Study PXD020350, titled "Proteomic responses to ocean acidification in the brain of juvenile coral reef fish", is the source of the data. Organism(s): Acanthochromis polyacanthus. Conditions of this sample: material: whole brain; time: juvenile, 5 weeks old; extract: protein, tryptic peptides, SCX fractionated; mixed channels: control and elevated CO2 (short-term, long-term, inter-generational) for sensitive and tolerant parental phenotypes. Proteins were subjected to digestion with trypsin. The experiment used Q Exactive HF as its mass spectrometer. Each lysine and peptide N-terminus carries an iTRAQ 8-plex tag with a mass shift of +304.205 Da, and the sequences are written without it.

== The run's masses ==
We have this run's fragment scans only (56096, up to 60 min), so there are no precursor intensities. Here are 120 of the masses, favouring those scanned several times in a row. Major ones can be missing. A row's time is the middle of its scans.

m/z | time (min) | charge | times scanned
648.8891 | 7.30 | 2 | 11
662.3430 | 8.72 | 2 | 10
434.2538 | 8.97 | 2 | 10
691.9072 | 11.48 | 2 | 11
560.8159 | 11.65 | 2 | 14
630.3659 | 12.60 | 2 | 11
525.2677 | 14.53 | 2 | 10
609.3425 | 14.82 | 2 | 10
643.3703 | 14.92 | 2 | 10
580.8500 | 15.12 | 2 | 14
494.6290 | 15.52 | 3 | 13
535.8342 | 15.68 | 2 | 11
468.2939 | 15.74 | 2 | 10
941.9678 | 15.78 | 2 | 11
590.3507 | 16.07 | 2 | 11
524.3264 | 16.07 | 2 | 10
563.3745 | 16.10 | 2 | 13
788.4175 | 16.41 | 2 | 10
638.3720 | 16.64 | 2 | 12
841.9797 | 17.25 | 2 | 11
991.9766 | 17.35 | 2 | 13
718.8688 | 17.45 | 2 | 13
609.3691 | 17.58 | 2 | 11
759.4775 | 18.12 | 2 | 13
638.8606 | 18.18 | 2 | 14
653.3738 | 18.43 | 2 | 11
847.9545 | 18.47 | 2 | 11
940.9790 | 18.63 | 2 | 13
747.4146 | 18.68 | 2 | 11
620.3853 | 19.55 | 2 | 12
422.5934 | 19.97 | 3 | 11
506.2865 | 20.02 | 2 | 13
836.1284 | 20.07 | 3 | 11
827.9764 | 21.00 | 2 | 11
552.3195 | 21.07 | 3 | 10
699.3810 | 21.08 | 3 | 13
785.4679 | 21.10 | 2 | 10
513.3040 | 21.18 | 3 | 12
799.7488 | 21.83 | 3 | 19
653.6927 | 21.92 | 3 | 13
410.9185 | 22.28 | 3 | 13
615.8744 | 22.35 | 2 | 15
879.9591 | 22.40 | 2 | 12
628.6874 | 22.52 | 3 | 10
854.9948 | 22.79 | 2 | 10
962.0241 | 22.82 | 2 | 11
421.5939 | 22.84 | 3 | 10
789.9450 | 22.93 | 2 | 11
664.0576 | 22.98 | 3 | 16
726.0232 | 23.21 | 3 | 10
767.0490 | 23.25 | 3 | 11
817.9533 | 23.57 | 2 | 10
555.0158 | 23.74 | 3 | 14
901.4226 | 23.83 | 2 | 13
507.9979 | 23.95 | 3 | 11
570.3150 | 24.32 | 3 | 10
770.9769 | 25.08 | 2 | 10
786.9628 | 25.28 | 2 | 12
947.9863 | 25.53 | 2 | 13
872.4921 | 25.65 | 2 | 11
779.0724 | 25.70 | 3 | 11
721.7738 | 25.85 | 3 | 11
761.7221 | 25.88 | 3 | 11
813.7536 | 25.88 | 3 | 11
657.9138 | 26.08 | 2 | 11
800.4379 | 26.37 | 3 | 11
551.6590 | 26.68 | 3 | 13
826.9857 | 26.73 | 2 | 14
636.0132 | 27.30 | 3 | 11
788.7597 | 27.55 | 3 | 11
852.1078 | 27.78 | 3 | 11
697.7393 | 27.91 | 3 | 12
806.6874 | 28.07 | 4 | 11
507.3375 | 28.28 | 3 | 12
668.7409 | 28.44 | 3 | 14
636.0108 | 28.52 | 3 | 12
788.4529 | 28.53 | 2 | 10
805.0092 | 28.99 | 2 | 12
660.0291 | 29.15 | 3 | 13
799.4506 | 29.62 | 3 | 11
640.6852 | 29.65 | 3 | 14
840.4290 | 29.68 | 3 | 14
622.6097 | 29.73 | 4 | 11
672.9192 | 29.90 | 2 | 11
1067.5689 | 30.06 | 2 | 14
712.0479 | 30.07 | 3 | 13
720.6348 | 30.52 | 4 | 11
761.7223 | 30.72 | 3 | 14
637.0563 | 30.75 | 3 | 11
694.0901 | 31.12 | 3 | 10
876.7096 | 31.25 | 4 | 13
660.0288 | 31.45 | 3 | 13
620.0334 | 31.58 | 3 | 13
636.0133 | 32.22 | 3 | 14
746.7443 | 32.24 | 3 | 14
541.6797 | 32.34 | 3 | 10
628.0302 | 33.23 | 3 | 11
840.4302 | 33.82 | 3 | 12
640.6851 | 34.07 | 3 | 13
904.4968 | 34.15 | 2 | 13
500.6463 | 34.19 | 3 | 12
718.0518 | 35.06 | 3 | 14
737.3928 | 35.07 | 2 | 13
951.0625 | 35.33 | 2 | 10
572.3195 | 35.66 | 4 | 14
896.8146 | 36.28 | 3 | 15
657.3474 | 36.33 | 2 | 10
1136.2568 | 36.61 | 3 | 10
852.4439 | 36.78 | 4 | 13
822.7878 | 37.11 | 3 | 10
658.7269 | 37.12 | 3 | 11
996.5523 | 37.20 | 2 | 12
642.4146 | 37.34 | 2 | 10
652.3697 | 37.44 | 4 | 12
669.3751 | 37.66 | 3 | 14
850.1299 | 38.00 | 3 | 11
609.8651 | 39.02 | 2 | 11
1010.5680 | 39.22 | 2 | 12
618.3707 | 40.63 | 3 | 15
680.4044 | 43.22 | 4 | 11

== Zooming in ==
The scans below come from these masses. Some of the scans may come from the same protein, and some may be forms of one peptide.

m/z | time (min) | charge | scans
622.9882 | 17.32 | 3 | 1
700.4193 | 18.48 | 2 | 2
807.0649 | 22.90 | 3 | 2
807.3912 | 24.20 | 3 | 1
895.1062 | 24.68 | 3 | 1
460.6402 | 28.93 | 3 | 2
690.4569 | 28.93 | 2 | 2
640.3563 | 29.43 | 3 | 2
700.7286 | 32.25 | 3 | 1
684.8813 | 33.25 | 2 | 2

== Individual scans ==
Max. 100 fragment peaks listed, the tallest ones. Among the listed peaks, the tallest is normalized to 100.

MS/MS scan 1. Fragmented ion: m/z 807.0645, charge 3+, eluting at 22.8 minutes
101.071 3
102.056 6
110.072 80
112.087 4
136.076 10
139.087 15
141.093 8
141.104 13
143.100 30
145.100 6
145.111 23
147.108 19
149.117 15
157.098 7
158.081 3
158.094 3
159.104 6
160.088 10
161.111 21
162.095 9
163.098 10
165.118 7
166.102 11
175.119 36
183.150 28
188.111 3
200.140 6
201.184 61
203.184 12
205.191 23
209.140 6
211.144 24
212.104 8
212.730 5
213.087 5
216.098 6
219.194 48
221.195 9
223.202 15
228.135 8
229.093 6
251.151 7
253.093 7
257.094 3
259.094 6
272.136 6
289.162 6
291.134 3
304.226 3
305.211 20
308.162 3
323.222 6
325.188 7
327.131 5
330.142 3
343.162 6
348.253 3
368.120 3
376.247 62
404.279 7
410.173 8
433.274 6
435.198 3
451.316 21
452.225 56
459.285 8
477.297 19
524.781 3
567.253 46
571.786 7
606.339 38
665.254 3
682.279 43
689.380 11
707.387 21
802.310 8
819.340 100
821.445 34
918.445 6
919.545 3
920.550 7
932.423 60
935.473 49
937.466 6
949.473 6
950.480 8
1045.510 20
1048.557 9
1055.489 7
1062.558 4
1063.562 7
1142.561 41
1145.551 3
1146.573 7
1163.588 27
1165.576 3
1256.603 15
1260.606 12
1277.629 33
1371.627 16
Fragment matches: 102.056: immonium E, 110.072: immonium H, 112.087: immonium R-NH3, 136.076: immonium Y, 158.094: y(1)-NH3+, 175.119: y(1)+, 183.150: int. PL-CO, 200.140: int. NL-CO, 211.144: int. PL, 212.104: int. NP, 216.098: int. TN, 228.135: int. NL, 229.093: int. NN, 251.151: int. LH, 253.093: int. HD, 272.136: y(2)-NH3+, 289.162: y(2)+, 305.211: cleaved tag, 325.188: int. NPL, 327.131: int. DNP, 330.142: int. TNN, 343.162: int. NLD, 348.253: a(1)+, 368.120: int. HDD, 376.247: b(1)+, 410.173: y(6)++, 435.198: y(3)-NH3+, 452.225: y(3)+, 459.285: b(2)-H2O+, 477.297: b(2)+, 567.253: y(4)+, 571.786: y(9)++, 606.339: b(3)+, 665.254: y(5)-NH3+, 682.279: y(5)+, 689.380: b(4)-H2O+, 707.387: b(4)+, 802.310: y(6)-NH3+, 819.340: y(6)+, 918.445: b(6)-NH3+, 932.423: y(7)+, 935.473: b(6)+, 1045.510: y(8)+, 1048.557: b(7)+, 1142.561: y(9)+, 1163.588: b(8)+, 1256.603: y(10)+, 1260.606: b(9)-NH3+, 1277.629: b(9)+, 1371.627: y(11)+
Hits:
#1 ATETNNLDNPLLHDDYNR (confident, 99%)

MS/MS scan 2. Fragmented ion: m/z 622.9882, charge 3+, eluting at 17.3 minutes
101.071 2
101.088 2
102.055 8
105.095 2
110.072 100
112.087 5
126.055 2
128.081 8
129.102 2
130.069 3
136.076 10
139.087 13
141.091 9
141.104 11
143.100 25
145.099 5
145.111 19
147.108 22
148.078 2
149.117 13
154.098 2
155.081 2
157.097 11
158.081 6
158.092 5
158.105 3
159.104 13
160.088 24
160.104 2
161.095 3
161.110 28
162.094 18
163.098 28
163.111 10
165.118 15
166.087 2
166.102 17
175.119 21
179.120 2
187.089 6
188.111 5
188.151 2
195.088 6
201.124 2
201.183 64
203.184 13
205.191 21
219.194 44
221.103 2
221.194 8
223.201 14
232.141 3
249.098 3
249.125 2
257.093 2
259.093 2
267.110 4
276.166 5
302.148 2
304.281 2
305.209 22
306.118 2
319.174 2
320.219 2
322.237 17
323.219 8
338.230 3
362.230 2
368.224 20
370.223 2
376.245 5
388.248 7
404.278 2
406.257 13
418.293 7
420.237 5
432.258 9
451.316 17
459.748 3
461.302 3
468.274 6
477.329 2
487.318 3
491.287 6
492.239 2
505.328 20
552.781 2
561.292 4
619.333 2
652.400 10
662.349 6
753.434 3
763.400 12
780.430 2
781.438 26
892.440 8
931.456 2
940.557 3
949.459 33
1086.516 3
Fragment matches: 102.055: immonium E, 110.072: immonium H, 112.087: immonium R-NH3, 158.092: y(1)-NH3+, 160.088: y(3)++, 175.119: y(1)+, 232.141: y(2)+, 302.148: y(3)-NH3+, 319.174: y(3)+, 406.257: b(1)+, 432.258: y(4)+, 459.748: b(5)++, 477.329: a(2)+, 487.318: b(2)-H2O+, 505.328: b(2)+, 552.781: b(7)++, 561.292: y(5)+, 652.400: b(3)+, 662.349: y(6)+, 763.400: y(7)+, 781.438: b(4)+, 892.440: y(8)+, 931.456: y(9)-H2O+, 949.459: y(9)+, 1086.516: y(10)+
Hits:
#1 TVFEHGETTELSGR (confident, 99%)

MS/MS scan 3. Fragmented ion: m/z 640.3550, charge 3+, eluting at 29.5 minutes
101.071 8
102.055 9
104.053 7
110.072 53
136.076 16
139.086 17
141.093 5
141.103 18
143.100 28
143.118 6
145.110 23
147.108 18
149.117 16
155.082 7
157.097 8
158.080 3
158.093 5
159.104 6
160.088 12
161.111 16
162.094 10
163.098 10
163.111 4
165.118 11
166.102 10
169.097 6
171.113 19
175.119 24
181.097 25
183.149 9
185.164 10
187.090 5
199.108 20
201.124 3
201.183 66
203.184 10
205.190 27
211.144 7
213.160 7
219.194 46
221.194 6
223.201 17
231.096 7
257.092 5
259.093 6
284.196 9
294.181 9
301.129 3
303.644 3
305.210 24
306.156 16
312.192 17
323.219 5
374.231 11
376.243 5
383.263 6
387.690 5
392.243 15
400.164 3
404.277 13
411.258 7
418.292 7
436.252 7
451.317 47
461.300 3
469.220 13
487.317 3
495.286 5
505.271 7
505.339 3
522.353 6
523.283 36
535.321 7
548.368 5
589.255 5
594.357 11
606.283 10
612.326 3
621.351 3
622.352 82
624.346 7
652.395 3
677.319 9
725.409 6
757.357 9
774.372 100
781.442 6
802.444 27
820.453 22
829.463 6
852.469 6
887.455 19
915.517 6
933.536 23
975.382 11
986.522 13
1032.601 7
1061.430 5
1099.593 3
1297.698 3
Fragment matches: 104.053: immonium M, 110.072: immonium H, 136.076: immonium Y, 141.103: int. PA-CO, 158.093: y(1)-NH3+, 169.097: int. PA, 171.113: int. PT-CO, 175.119: y(1)+, 181.097: int. PT-H2O, 183.149: int. IP-CO, 185.164: int. LV-CO, 199.108: int. PT, 211.144: int. IP, 213.160: int. LV, 294.181: int. PTL-H2O, 301.129: int. HY, 303.644: y(4)++, 305.210: cleaved tag, 306.156: y(2)+, 312.192: int. PTL, 387.690: y(6)++, 392.243: b(1)+, 411.258: int. VPTL, 469.220: y(3)+, 495.286: a(2)+, 505.271: b(2)-H2O+, 523.283: b(2)+, 589.255: y(4)-NH3+, 594.357: a(3)+, 606.283: y(4)+, 622.352: b(3)+, 677.319: y(5)+, 757.357: y(6)-NH3+, 774.372: y(6)+, 802.444: b(5)-H2O+, 820.453: b(5)+, 887.455: y(7)+, 915.517: b(6)-H2O+, 933.536: b(6)+, 986.522: y(8)+, 1032.601: b(7)+, 1099.593: y(9)+, 1297.698: y(11)+
Hits:
#1 SMVPTLVIPAHYMR (confident, 99%)

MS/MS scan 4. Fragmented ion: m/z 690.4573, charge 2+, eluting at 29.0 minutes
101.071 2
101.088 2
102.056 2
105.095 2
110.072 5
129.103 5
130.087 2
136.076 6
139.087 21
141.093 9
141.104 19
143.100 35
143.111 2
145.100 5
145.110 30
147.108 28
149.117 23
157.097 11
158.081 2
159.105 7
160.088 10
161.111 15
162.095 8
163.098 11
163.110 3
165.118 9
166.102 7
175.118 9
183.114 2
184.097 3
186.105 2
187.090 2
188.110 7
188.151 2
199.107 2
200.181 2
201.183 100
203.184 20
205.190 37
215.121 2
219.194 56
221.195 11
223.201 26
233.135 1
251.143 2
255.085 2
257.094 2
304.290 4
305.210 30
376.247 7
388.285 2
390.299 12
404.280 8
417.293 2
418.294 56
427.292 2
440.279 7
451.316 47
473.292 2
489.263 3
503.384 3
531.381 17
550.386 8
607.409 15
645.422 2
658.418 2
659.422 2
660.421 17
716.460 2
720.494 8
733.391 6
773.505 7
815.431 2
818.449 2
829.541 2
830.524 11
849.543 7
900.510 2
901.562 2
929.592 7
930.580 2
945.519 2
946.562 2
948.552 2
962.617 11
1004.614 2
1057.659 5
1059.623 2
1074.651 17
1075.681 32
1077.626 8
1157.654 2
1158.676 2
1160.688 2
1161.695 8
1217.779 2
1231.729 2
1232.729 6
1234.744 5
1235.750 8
Fragment matches: 102.056: immonium E, 305.210: cleaved tag, 390.299: a(1)+, 418.294: b(1)+, 451.316: y(1)+, 473.292: y(6)-NH3++, 503.384: a(2)+, 531.381: b(2)+, 550.386: y(2)+, 607.409: y(3)+, 660.421: b(3)+, 720.494: y(4)+, 773.505: b(4)+, 830.524: b(5)+, 849.543: y(5)+, 929.592: b(6)+, 962.617: y(6)+
Hits:
#1 LLELGVK (confident, 99%)

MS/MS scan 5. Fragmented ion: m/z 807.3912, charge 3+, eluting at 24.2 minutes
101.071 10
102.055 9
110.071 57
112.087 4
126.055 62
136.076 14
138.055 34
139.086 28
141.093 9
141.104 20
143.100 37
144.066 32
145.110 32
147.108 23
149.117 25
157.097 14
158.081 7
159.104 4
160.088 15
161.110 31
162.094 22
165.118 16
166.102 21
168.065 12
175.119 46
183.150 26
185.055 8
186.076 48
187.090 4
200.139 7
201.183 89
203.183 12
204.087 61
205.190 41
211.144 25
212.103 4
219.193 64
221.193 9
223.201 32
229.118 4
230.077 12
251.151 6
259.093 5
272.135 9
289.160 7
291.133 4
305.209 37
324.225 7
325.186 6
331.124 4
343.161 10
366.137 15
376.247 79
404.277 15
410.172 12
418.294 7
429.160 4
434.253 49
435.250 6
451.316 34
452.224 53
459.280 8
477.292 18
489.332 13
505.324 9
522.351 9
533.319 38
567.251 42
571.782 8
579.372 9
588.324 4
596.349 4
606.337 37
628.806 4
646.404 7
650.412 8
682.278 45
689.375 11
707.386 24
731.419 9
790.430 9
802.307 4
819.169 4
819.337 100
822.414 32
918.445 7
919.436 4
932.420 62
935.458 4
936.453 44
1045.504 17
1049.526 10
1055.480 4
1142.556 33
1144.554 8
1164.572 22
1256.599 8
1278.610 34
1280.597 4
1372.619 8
Against scan 1, the neutral mass is about 0.98 Da heavier. The peaks in common include that scan's y(5)+, y(6)+, y(6)++, y(7)+, y(8)+, y(9)+, y(9)++ and y(10)+. Shifted by that mass: that scan's b(6)+ to 936.453, b(8)+ to 1164.572, b(9)+ to 1278.610.
Fragment matches: 102.055: immonium E, 110.071: immonium H, 112.087: immonium R-NH3, 136.076: immonium Y, 175.119: y(1)+, 183.150: int. PL-CO, 211.144: int. PL, 212.103: int. NP, 229.118: int. LD, 230.077: int. N[Deamidated]N, 251.151: int. LH, 272.135: y(2)-NH3+, 289.160: y(2)+, 305.209: cleaved tag, 324.225: int. PLL, 325.186: int. NPL, 331.124: int. TN[Deamidated]N, 343.161: int. N[Deamidated]NL, 376.247: b(1)+, 410.172: y(6)++, 452.224: y(3)+, 477.292: b(2)+, 567.251: y(4)+, 571.782: y(9)++, 588.324: b(3)-H2O+, 606.337: b(3)+, 628.806: y(10)++, 682.278: y(5)+, 689.375: b(4)-H2O+, 707.386: b(4)+, 802.307: y(6)-NH3+, 819.337: y(6)+, 822.414: b(5)+, 918.445: b(6)-H2O+, 919.436: b(6)-NH3+, 932.420: y(7)+, 936.453: b(6)+, 1045.504: y(8)+, 1142.556: y(9)+, 1164.572: b(8)+, 1256.599: y(10)+, 1278.610: b(9)+
Hits:
#1 ATETN[Deamidated]NLDNPLLHDDYNR (fairly confident, 90%)
#2 ATETNN[Deamidated]LDNPLLHDDYNR (doubtful, 5%)

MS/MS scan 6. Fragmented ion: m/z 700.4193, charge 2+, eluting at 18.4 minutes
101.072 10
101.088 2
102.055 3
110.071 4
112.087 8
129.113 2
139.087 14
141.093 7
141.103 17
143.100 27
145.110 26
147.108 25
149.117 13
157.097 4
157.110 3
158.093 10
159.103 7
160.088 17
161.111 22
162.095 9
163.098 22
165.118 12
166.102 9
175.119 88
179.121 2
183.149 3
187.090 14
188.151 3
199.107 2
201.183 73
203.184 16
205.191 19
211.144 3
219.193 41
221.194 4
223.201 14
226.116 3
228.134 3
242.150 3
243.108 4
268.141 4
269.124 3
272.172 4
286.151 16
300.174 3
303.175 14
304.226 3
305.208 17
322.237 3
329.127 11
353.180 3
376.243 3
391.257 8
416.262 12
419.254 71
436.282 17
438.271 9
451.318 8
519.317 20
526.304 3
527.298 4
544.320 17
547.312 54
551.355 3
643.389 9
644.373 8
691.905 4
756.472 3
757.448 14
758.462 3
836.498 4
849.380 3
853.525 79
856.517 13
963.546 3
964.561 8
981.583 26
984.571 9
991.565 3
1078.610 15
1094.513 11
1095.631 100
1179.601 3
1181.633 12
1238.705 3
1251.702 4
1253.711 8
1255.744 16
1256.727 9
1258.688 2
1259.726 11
Fragment matches: 101.072: immonium Q, 112.087: immonium R-NH3, 129.113: immonium R, 157.110: y(1)-H2O+, 158.093: y(1)-NH3+, 175.119: y(1)+, 286.151: y(2)-NH3+, 303.175: y(2)+, 391.257: a(1)+, 416.262: y(3)+, 419.254: b(1)+, 438.271: int. QPLV, 519.317: a(2)+, 527.298: y(4)-NH3+, 544.320: y(4)+, 547.312: b(2)+, 551.355: int. PLVQL, 643.389: y(5)+, 644.373: b(3)+, 691.905: p-NH3++, 756.472: y(6)+, 757.448: b(4)+, 836.498: y(7)-NH3+, 853.525: y(7)+, 856.517: b(5)+, 964.561: y(8)-NH3+, 981.583: y(8)+, 984.571: b(6)+
Hits:
#1 NQPLVQLQR (confident, 99%)

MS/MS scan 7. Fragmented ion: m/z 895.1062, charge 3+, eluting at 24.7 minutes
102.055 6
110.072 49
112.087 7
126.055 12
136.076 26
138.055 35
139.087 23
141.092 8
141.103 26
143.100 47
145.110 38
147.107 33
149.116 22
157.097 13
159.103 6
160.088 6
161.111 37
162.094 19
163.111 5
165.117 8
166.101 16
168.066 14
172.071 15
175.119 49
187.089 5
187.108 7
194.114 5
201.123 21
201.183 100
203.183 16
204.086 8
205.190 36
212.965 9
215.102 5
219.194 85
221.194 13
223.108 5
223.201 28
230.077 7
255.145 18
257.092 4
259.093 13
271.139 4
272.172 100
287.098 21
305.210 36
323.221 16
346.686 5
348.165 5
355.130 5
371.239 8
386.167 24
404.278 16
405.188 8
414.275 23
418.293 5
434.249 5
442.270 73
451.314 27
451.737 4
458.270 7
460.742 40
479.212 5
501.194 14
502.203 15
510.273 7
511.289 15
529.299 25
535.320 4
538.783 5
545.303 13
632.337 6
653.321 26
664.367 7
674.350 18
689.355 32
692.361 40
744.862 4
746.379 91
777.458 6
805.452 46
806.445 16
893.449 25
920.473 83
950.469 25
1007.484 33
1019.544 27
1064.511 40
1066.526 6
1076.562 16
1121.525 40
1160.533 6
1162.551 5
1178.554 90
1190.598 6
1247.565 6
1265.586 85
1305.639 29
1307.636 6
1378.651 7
Fragment matches: 110.072: immonium H, 112.087: immonium R-NH3, 136.076: immonium Y, 157.097: int. VG, 172.071: int. GN, 175.119: y(1)+, 187.108: int. SV, 201.123: int. LS, 215.102: int. DV, 230.077: int. ND, 255.145: y(2)-NH3+, 271.139: int. VGN, 272.172: y(2)+, 287.098: int. GND, 305.210: cleaved tag, 346.686: b(3)++, 371.239: y(3)+, 386.167: int. DVGN, 414.275: a(1)+, 442.270: b(1)+, 451.737: b(5)-H2O++, 458.270: y(4)+, 460.742: b(5)++, 479.212: int. SYID, 510.273: b(6)++, 511.289: b(2)-H2O+, 529.299: b(2)+, 538.783: b(7)++, 545.303: y(5)+, 632.337: y(6)+, 653.321: b(9)++, 664.367: a(3)+, 674.350: b(3)-H2O+, 689.355: y(7)+, 692.361: b(3)+, 744.862: b(11)-NH3++, 746.379: y(8)+, 777.458: a(4)+, 805.452: b(4)+, 893.449: y(9)+, 920.473: b(5)+, 950.469: y(10)+, 1007.484: y(11)+, 1019.544: b(6)+, 1064.511: y(12)+, 1076.562: b(7)+, 1121.525: y(13)+, 1160.533: y(14)-H2O+, 1178.554: y(14)+, 1190.598: b(8)+, 1247.565: y(15)-H2O+, 1265.586: y(15)+, 1305.639: b(9)+, 1378.651: y(16)+
Hits:
#1 HSYIDVGNDLSGGGGGFGGSSSVPR (confident, 99%)

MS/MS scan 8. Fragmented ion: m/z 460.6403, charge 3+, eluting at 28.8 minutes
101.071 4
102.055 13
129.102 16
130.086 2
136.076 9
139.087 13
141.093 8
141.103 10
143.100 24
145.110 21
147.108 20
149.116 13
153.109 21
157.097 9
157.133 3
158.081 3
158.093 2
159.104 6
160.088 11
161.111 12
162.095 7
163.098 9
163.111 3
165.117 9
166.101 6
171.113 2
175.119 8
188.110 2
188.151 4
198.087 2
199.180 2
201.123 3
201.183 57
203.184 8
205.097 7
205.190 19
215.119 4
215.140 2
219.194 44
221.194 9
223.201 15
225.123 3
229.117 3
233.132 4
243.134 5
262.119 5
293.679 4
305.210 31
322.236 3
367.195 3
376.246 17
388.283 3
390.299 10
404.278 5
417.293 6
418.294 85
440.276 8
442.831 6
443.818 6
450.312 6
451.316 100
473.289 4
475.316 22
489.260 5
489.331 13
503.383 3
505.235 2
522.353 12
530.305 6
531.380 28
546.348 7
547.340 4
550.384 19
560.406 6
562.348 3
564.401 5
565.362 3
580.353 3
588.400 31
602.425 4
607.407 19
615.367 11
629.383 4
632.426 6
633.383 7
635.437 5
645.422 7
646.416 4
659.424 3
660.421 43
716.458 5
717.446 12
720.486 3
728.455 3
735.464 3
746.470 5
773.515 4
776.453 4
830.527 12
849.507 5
The same neutral mass as scan 4, at another charge and at about the same time. Shared peaks include scan 4's b(2)+, b(3)+, b(4)+, b(5)+, y(1)+, y(2)+, y(3)+ and y(4)+.
Fragment matches: 102.055: immonium E, 305.210: cleaved tag, 390.299: a(1)+, 418.294: b(1)+, 451.316: y(1)+, 503.383: a(2)+, 531.380: b(2)+, 550.384: y(2)+, 607.407: y(3)+, 632.426: a(3)+, 660.421: b(3)+, 720.486: y(4)+, 773.515: b(4)+, 830.527: b(5)+
Hits:
#1 LLELGVK (confident, 99%)

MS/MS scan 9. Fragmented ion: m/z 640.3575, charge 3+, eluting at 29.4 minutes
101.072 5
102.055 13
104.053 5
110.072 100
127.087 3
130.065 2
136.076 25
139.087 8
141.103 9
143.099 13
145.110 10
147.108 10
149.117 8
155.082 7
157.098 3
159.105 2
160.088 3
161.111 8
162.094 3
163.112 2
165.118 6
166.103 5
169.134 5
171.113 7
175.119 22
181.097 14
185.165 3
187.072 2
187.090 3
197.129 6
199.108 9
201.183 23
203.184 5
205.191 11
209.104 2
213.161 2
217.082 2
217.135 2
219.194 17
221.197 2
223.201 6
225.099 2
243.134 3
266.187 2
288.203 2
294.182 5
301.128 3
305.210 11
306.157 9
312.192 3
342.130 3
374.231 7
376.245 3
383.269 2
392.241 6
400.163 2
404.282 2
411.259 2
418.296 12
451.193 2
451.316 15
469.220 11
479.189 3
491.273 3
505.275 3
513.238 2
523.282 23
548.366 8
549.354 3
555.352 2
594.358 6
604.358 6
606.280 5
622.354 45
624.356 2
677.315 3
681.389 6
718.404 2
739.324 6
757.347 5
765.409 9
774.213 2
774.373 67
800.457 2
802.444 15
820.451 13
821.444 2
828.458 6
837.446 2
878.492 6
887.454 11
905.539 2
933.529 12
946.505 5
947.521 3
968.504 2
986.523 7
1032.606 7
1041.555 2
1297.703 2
The same precursor as scan 3 and at about the same time. Recurring here: scan 3's y(2)+, y(3)+, y(4)+, y(5)+, y(6)+, y(7)+, y(8)+ and y(11)+.
Fragment matches: 104.053: immonium M, 110.072: immonium H, 136.076: immonium Y, 169.134: int. VP-CO, 171.113: int. PT-CO, 175.119: y(1)+, 181.097: int. PT-H2O, 185.165: int. LV-CO, 197.129: int. VP, 199.108: int. PT, 209.104: int. AH, 213.161: int. LV, 294.182: int. PTL-H2O, 301.128: int. HY, 305.210: cleaved tag, 306.157: y(2)+, 312.192: int. PTL, 392.241: b(1)+, 411.259: int. VPTL, 469.220: y(3)+, 505.275: b(2)-H2O+, 523.282: b(2)+, 594.358: a(3)+, 606.280: y(4)+, 622.354: b(3)+, 677.315: y(5)+, 757.347: y(6)-NH3+, 774.373: y(6)+, 802.444: b(5)-H2O+, 820.451: b(5)+, 887.454: y(7)+, 905.539: a(6)+, 933.529: b(6)+, 986.523: y(8)+, 1032.606: b(7)+, 1297.703: y(11)+
Hits:
#1 SMVPTLVIPAHYMR (confident, 99%)
Looks chimeric with: DAINVEHAFTELTR/3 at m/z 640.67, with 491.273: b(2)+, 604.358: b(3)+, 718.404: b(4)+, 837.446: y(7)+, 946.505: b(6)+

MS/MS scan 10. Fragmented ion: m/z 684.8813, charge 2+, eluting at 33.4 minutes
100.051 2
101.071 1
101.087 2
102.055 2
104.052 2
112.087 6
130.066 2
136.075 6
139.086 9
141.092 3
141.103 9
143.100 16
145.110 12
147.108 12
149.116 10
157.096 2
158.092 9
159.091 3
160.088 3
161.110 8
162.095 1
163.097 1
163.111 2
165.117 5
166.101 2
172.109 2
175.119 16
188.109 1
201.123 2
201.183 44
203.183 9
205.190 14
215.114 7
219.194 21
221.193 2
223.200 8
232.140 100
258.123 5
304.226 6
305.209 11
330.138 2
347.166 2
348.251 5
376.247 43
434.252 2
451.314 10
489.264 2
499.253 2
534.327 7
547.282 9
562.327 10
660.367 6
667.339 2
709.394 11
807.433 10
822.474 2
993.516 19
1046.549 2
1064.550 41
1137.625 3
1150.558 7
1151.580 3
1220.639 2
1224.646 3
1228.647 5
Fragment matches: 112.087: immonium R-NH3, 158.092: y(1)-NH3+, 159.091: immonium W, 175.119: y(1)+, 201.123: int. IS, 215.114: y(2)-NH3+, 232.140: y(2)+, 330.138: y(3)-NH3+, 347.166: y(3)+, 348.251: a(1)+, 376.247: b(1)+, 534.327: a(2)+, 547.282: y(5)+, 562.327: b(2)+, 660.367: y(6)+, 709.394: b(3)+, 807.433: y(7)+, 822.474: b(4)+, 993.516: y(8)+, 1137.625: b(7)+
Hits:
#1 AWFISLDGR (confident, 99%)

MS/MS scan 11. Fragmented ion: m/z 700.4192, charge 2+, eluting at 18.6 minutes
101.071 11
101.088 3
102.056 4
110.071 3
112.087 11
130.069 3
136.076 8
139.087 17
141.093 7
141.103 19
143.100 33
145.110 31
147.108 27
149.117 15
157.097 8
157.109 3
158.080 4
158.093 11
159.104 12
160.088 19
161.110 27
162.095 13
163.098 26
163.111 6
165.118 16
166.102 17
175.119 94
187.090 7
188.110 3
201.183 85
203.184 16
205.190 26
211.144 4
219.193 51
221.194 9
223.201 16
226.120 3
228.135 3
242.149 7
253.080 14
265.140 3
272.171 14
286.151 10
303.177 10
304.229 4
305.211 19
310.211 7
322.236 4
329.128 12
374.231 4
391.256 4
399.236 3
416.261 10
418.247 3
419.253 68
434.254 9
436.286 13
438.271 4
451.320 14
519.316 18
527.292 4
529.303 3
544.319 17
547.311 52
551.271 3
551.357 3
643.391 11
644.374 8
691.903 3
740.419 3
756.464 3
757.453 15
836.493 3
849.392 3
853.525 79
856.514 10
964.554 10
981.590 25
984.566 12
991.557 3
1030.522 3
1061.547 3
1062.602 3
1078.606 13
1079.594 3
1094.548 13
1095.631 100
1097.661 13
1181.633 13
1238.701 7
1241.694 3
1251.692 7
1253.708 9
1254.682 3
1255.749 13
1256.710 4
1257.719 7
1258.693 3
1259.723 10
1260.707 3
The same precursor as scan 6 and at about the same time. Shared peaks include that scan's y(1)+, y(2)+, y(3)+, y(4)+, y(5)+, y(6)+, y(7)+ and y(8)+.
Fragment matches: 101.071: immonium Q, 112.087: immonium R-NH3, 157.109: y(1)-H2O+, 158.093: y(1)-NH3+, 175.119: y(1)+, 286.151: y(2)-NH3+, 303.177: y(2)+, 305.211: cleaved tag, 310.211: int. PLV, 391.256: a(1)+, 399.236: y(3)-NH3+, 416.261: y(3)+, 419.253: b(1)+, 438.271: int. QPLV, 519.316: a(2)+, 527.292: y(4)-NH3+, 529.303: b(2)-H2O+, 544.319: y(4)+, 547.311: b(2)+, 551.357: int. PLVQL, 643.391: y(5)+, 644.374: b(3)+, 691.903: p-NH3++, 740.419: b(4)-NH3+, 756.464: y(6)+, 757.453: b(4)+, 836.493: y(7)-NH3+, 853.525: y(7)+, 856.514: b(5)+, 964.554: y(8)-NH3+, 981.590: y(8)+, 984.566: b(6)+, 1097.661: b(7)+
Hits:
#1 NQPLVQLQR (confident, 99%)

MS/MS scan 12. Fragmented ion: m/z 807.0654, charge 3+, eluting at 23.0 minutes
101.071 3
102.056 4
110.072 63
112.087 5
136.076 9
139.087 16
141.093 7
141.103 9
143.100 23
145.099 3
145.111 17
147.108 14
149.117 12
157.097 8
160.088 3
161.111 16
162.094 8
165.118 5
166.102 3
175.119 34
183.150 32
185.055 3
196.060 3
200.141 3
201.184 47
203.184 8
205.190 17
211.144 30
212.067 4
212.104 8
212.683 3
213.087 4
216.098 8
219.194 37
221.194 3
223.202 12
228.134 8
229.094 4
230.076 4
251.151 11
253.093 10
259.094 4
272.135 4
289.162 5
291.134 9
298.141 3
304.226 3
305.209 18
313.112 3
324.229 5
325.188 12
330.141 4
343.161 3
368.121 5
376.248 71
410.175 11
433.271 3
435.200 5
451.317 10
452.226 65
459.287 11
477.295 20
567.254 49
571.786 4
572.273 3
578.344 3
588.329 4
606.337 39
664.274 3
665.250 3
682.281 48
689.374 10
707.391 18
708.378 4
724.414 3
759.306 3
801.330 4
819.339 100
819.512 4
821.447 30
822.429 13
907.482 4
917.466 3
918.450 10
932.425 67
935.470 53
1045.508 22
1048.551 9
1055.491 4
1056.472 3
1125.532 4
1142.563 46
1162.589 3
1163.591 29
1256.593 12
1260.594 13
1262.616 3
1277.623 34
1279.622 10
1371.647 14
The same precursor as scan 1 and at about the same time. Shared peaks include scan 1's y(6)+, y(6)++, y(7)+, y(8)+, y(9)+, y(9)++, y(10)+ and y(11)+.
Fragment matches: 102.056: immonium E, 110.072: immonium H, 112.087: immonium R-NH3, 136.076: immonium Y, 175.119: y(1)+, 183.150: int. PL-CO, 200.141: int. NL-CO, 211.144: int. PL, 212.104: int. NP, 216.098: int. TN, 228.134: int. NL, 229.094: int. NN, 230.076: int. DN, 251.151: int. LH, 253.093: int. HD, 272.135: y(2)-NH3+, 289.162: y(2)+, 324.229: int. PLL, 325.188: int. NPL, 330.141: int. TNN, 343.161: int. NLD, 368.121: int. HDD, 376.248: b(1)+, 410.175: y(6)++, 435.200: y(3)-NH3+, 452.226: y(3)+, 459.287: b(2)-H2O+, 477.295: b(2)+, 567.254: y(4)+, 571.786: y(9)++, 578.344: a(3)+, 588.329: b(3)-H2O+, 606.337: b(3)+, 664.274: y(5)-H2O+, 665.250: y(5)-NH3+, 682.281: y(5)+, 689.374: b(4)-H2O+, 707.391: b(4)+, 801.330: y(6)-H2O+, 819.339: y(6)+, 907.482: a(6)+, 917.466: b(6)-H2O+, 918.450: b(6)-NH3+, 932.425: y(7)+, 935.470: b(6)+, 1045.508: y(8)+, 1048.551: b(7)+, 1125.532: y(9)-NH3+, 1142.563: y(9)+, 1163.591: b(8)+, 1256.593: y(10)+, 1260.594: b(9)-NH3+, 1277.623: b(9)+, 1371.647: y(11)+
Hits:
#1 ATETNNLDNPLLHDDYNR (confident, 99%)

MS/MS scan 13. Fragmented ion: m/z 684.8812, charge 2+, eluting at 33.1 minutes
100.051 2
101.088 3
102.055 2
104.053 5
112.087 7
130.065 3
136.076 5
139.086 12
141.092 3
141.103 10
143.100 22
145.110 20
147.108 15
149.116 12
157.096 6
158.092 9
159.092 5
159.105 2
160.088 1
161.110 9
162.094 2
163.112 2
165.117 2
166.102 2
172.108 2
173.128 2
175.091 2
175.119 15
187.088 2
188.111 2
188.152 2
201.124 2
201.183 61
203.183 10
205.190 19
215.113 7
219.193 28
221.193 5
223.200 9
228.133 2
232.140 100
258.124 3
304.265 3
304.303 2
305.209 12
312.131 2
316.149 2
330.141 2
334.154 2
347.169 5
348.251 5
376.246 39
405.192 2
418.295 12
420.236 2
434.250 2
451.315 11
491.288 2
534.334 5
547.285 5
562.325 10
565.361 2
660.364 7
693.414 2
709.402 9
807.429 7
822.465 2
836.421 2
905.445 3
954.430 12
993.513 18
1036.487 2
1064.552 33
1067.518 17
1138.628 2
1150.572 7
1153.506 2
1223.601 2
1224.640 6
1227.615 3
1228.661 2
The same precursor as scan 10 and at about the same time. Shared peaks include that scan's b(3)+, y(1)+, y(2)+, y(3)+, y(5)+, y(6)+, y(7)+ and y(8)+.
Fragment matches: 112.087: immonium R-NH3, 158.092: y(1)-NH3+, 159.092: immonium W, 175.119: y(1)+, 215.113: y(2)-NH3+, 232.140: y(2)+, 316.149: int. SLD, 330.141: y(3)-NH3+, 347.169: y(3)+, 348.251: a(1)+, 376.246: b(1)+, 534.334: a(2)+, 547.285: y(5)+, 562.325: b(2)+, 660.364: y(6)+, 709.402: b(3)+, 807.429: y(7)+, 993.513: y(8)+
Hits:
#1 AWFISLDGR (confident, 99%)

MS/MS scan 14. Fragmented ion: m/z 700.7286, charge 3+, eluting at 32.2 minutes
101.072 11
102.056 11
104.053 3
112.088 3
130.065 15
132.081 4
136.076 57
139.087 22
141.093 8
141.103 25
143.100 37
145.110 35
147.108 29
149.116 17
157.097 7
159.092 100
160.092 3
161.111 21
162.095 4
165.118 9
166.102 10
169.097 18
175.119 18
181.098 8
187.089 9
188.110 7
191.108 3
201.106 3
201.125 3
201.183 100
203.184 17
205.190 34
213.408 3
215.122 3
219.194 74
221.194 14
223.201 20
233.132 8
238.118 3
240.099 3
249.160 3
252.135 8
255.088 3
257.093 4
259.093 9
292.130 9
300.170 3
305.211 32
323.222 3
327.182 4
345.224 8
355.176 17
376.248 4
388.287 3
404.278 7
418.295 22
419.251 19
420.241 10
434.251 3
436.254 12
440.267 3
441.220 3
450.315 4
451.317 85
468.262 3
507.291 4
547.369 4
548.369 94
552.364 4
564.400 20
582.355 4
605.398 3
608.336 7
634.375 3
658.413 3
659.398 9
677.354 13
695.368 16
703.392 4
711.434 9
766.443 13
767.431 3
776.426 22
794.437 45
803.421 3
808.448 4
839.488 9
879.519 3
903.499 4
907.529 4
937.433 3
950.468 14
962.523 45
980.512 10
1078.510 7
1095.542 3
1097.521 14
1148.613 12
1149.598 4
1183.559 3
Fragment matches: 101.072: immonium Q, 104.053: immonium M, 136.076: immonium Y, 159.092: immonium W, 305.211: cleaved tag, 355.176: int. PAW, 436.254: b(1)+, 451.317: y(1)+, 468.262: int. PAWL, 507.291: b(2)+, 548.369: y(2)+, 608.336: b(3)+, 658.413: y(3)-H2O+, 659.398: y(3)-NH3+, 677.354: b(4)-H2O+, 695.368: b(4)+, 766.443: a(5)+, 776.426: b(5)-H2O+, 794.437: b(5)+, 839.488: y(4)+, 962.523: b(7)+, 1148.613: b(8)+
Hits:
#1 MATSVPAWLYQPK (confident, 99%)

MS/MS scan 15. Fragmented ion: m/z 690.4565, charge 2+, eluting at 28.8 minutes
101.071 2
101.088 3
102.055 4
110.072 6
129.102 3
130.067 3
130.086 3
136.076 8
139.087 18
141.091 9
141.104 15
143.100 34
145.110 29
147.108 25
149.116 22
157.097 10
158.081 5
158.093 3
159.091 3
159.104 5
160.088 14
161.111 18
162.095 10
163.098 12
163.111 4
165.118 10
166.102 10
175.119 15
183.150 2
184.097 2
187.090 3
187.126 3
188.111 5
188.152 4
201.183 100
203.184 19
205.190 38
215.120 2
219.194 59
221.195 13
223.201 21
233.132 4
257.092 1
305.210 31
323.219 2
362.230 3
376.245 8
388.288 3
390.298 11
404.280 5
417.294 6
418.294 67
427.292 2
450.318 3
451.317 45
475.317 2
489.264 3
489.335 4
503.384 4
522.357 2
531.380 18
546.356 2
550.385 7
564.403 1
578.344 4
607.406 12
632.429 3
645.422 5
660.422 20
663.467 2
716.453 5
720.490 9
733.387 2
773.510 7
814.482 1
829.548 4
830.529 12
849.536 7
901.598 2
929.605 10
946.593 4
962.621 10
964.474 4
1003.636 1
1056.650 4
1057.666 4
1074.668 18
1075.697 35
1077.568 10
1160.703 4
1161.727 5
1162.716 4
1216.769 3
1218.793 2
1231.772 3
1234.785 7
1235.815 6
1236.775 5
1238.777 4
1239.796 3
The same neutral mass as scan 8, in a different charge state and at about the same time. The peaks in common include that scan's b(2)+, b(3)+, b(4)+, b(5)+, y(1)+, y(2)+, y(3)+ and y(4)+.
Fragment matches: 102.055: immonium E, 305.210: cleaved tag, 390.298: a(1)+, 418.294: b(1)+, 451.317: y(1)+, 503.384: a(2)+, 531.380: b(2)+, 550.385: y(2)+, 607.406: y(3)+, 632.429: a(3)+, 660.422: b(3)+, 720.490: y(4)+, 773.510: b(4)+, 830.529: b(5)+, 849.536: y(5)+, 901.598: a(6)+, 929.605: b(6)+, 962.621: y(6)+
Hits:
#1 LLELGVK (confident, 99%)

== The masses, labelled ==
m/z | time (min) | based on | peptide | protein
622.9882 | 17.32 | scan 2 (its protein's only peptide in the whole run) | TVFEHGETTELSGR | Dehydrogenase/reductase (SDR family) member 1 (A0A3Q1GIM5) (rests on one peptide)
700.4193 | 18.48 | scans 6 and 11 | NQPLVQLQR | Family with sequence similarity 171 member A2b (A0A3Q1GQ25)
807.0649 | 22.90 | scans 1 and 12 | ATETNNLDNPLLHDDYNR | Family with sequence similarity 171 member A2b (A0A3Q1GQ25)
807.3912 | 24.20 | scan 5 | ATETN[Deamidated]NLDNPLLHDDYNR (site uncertain) | Family with sequence similarity 171 member A2b (A0A3Q1GQ25)
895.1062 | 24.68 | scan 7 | HSYIDVGNDLSGGGGGFGGSSSVPR | Family with sequence similarity 171 member A2b (A0A3Q1GQ25)
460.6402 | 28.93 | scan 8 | LLELGVK | Family with sequence similarity 171 member A2b (A0A3Q1GQ25)
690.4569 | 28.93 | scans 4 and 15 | LLELGVK | Family with sequence similarity 171 member A2b (A0A3Q1GQ25)
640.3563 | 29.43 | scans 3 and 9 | SMVPTLVIPAHYMR | Family with sequence similarity 171 member A2b (A0A3Q1GQ25)
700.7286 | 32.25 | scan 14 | MATSVPAWLYQPK | Family with sequence similarity 171 member A2b (A0A3Q1GQ25)
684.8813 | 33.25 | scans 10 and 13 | AWFISLDGR | Family with sequence similarity 171 member A2b (A0A3Q1GQ25)

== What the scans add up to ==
- Scans 1, 3, 4, 5, 6, 7, 8, 9, 10, 11, 12, 13, 14 and 15: 7 peptides of Family with sequence similarity 171 member A2b (A0A3Q1GQ25). These scans cover residues 143-151, 239-251, 429-446, 531-544, 635-641, 646-654 and 661-685 of its 826 residues.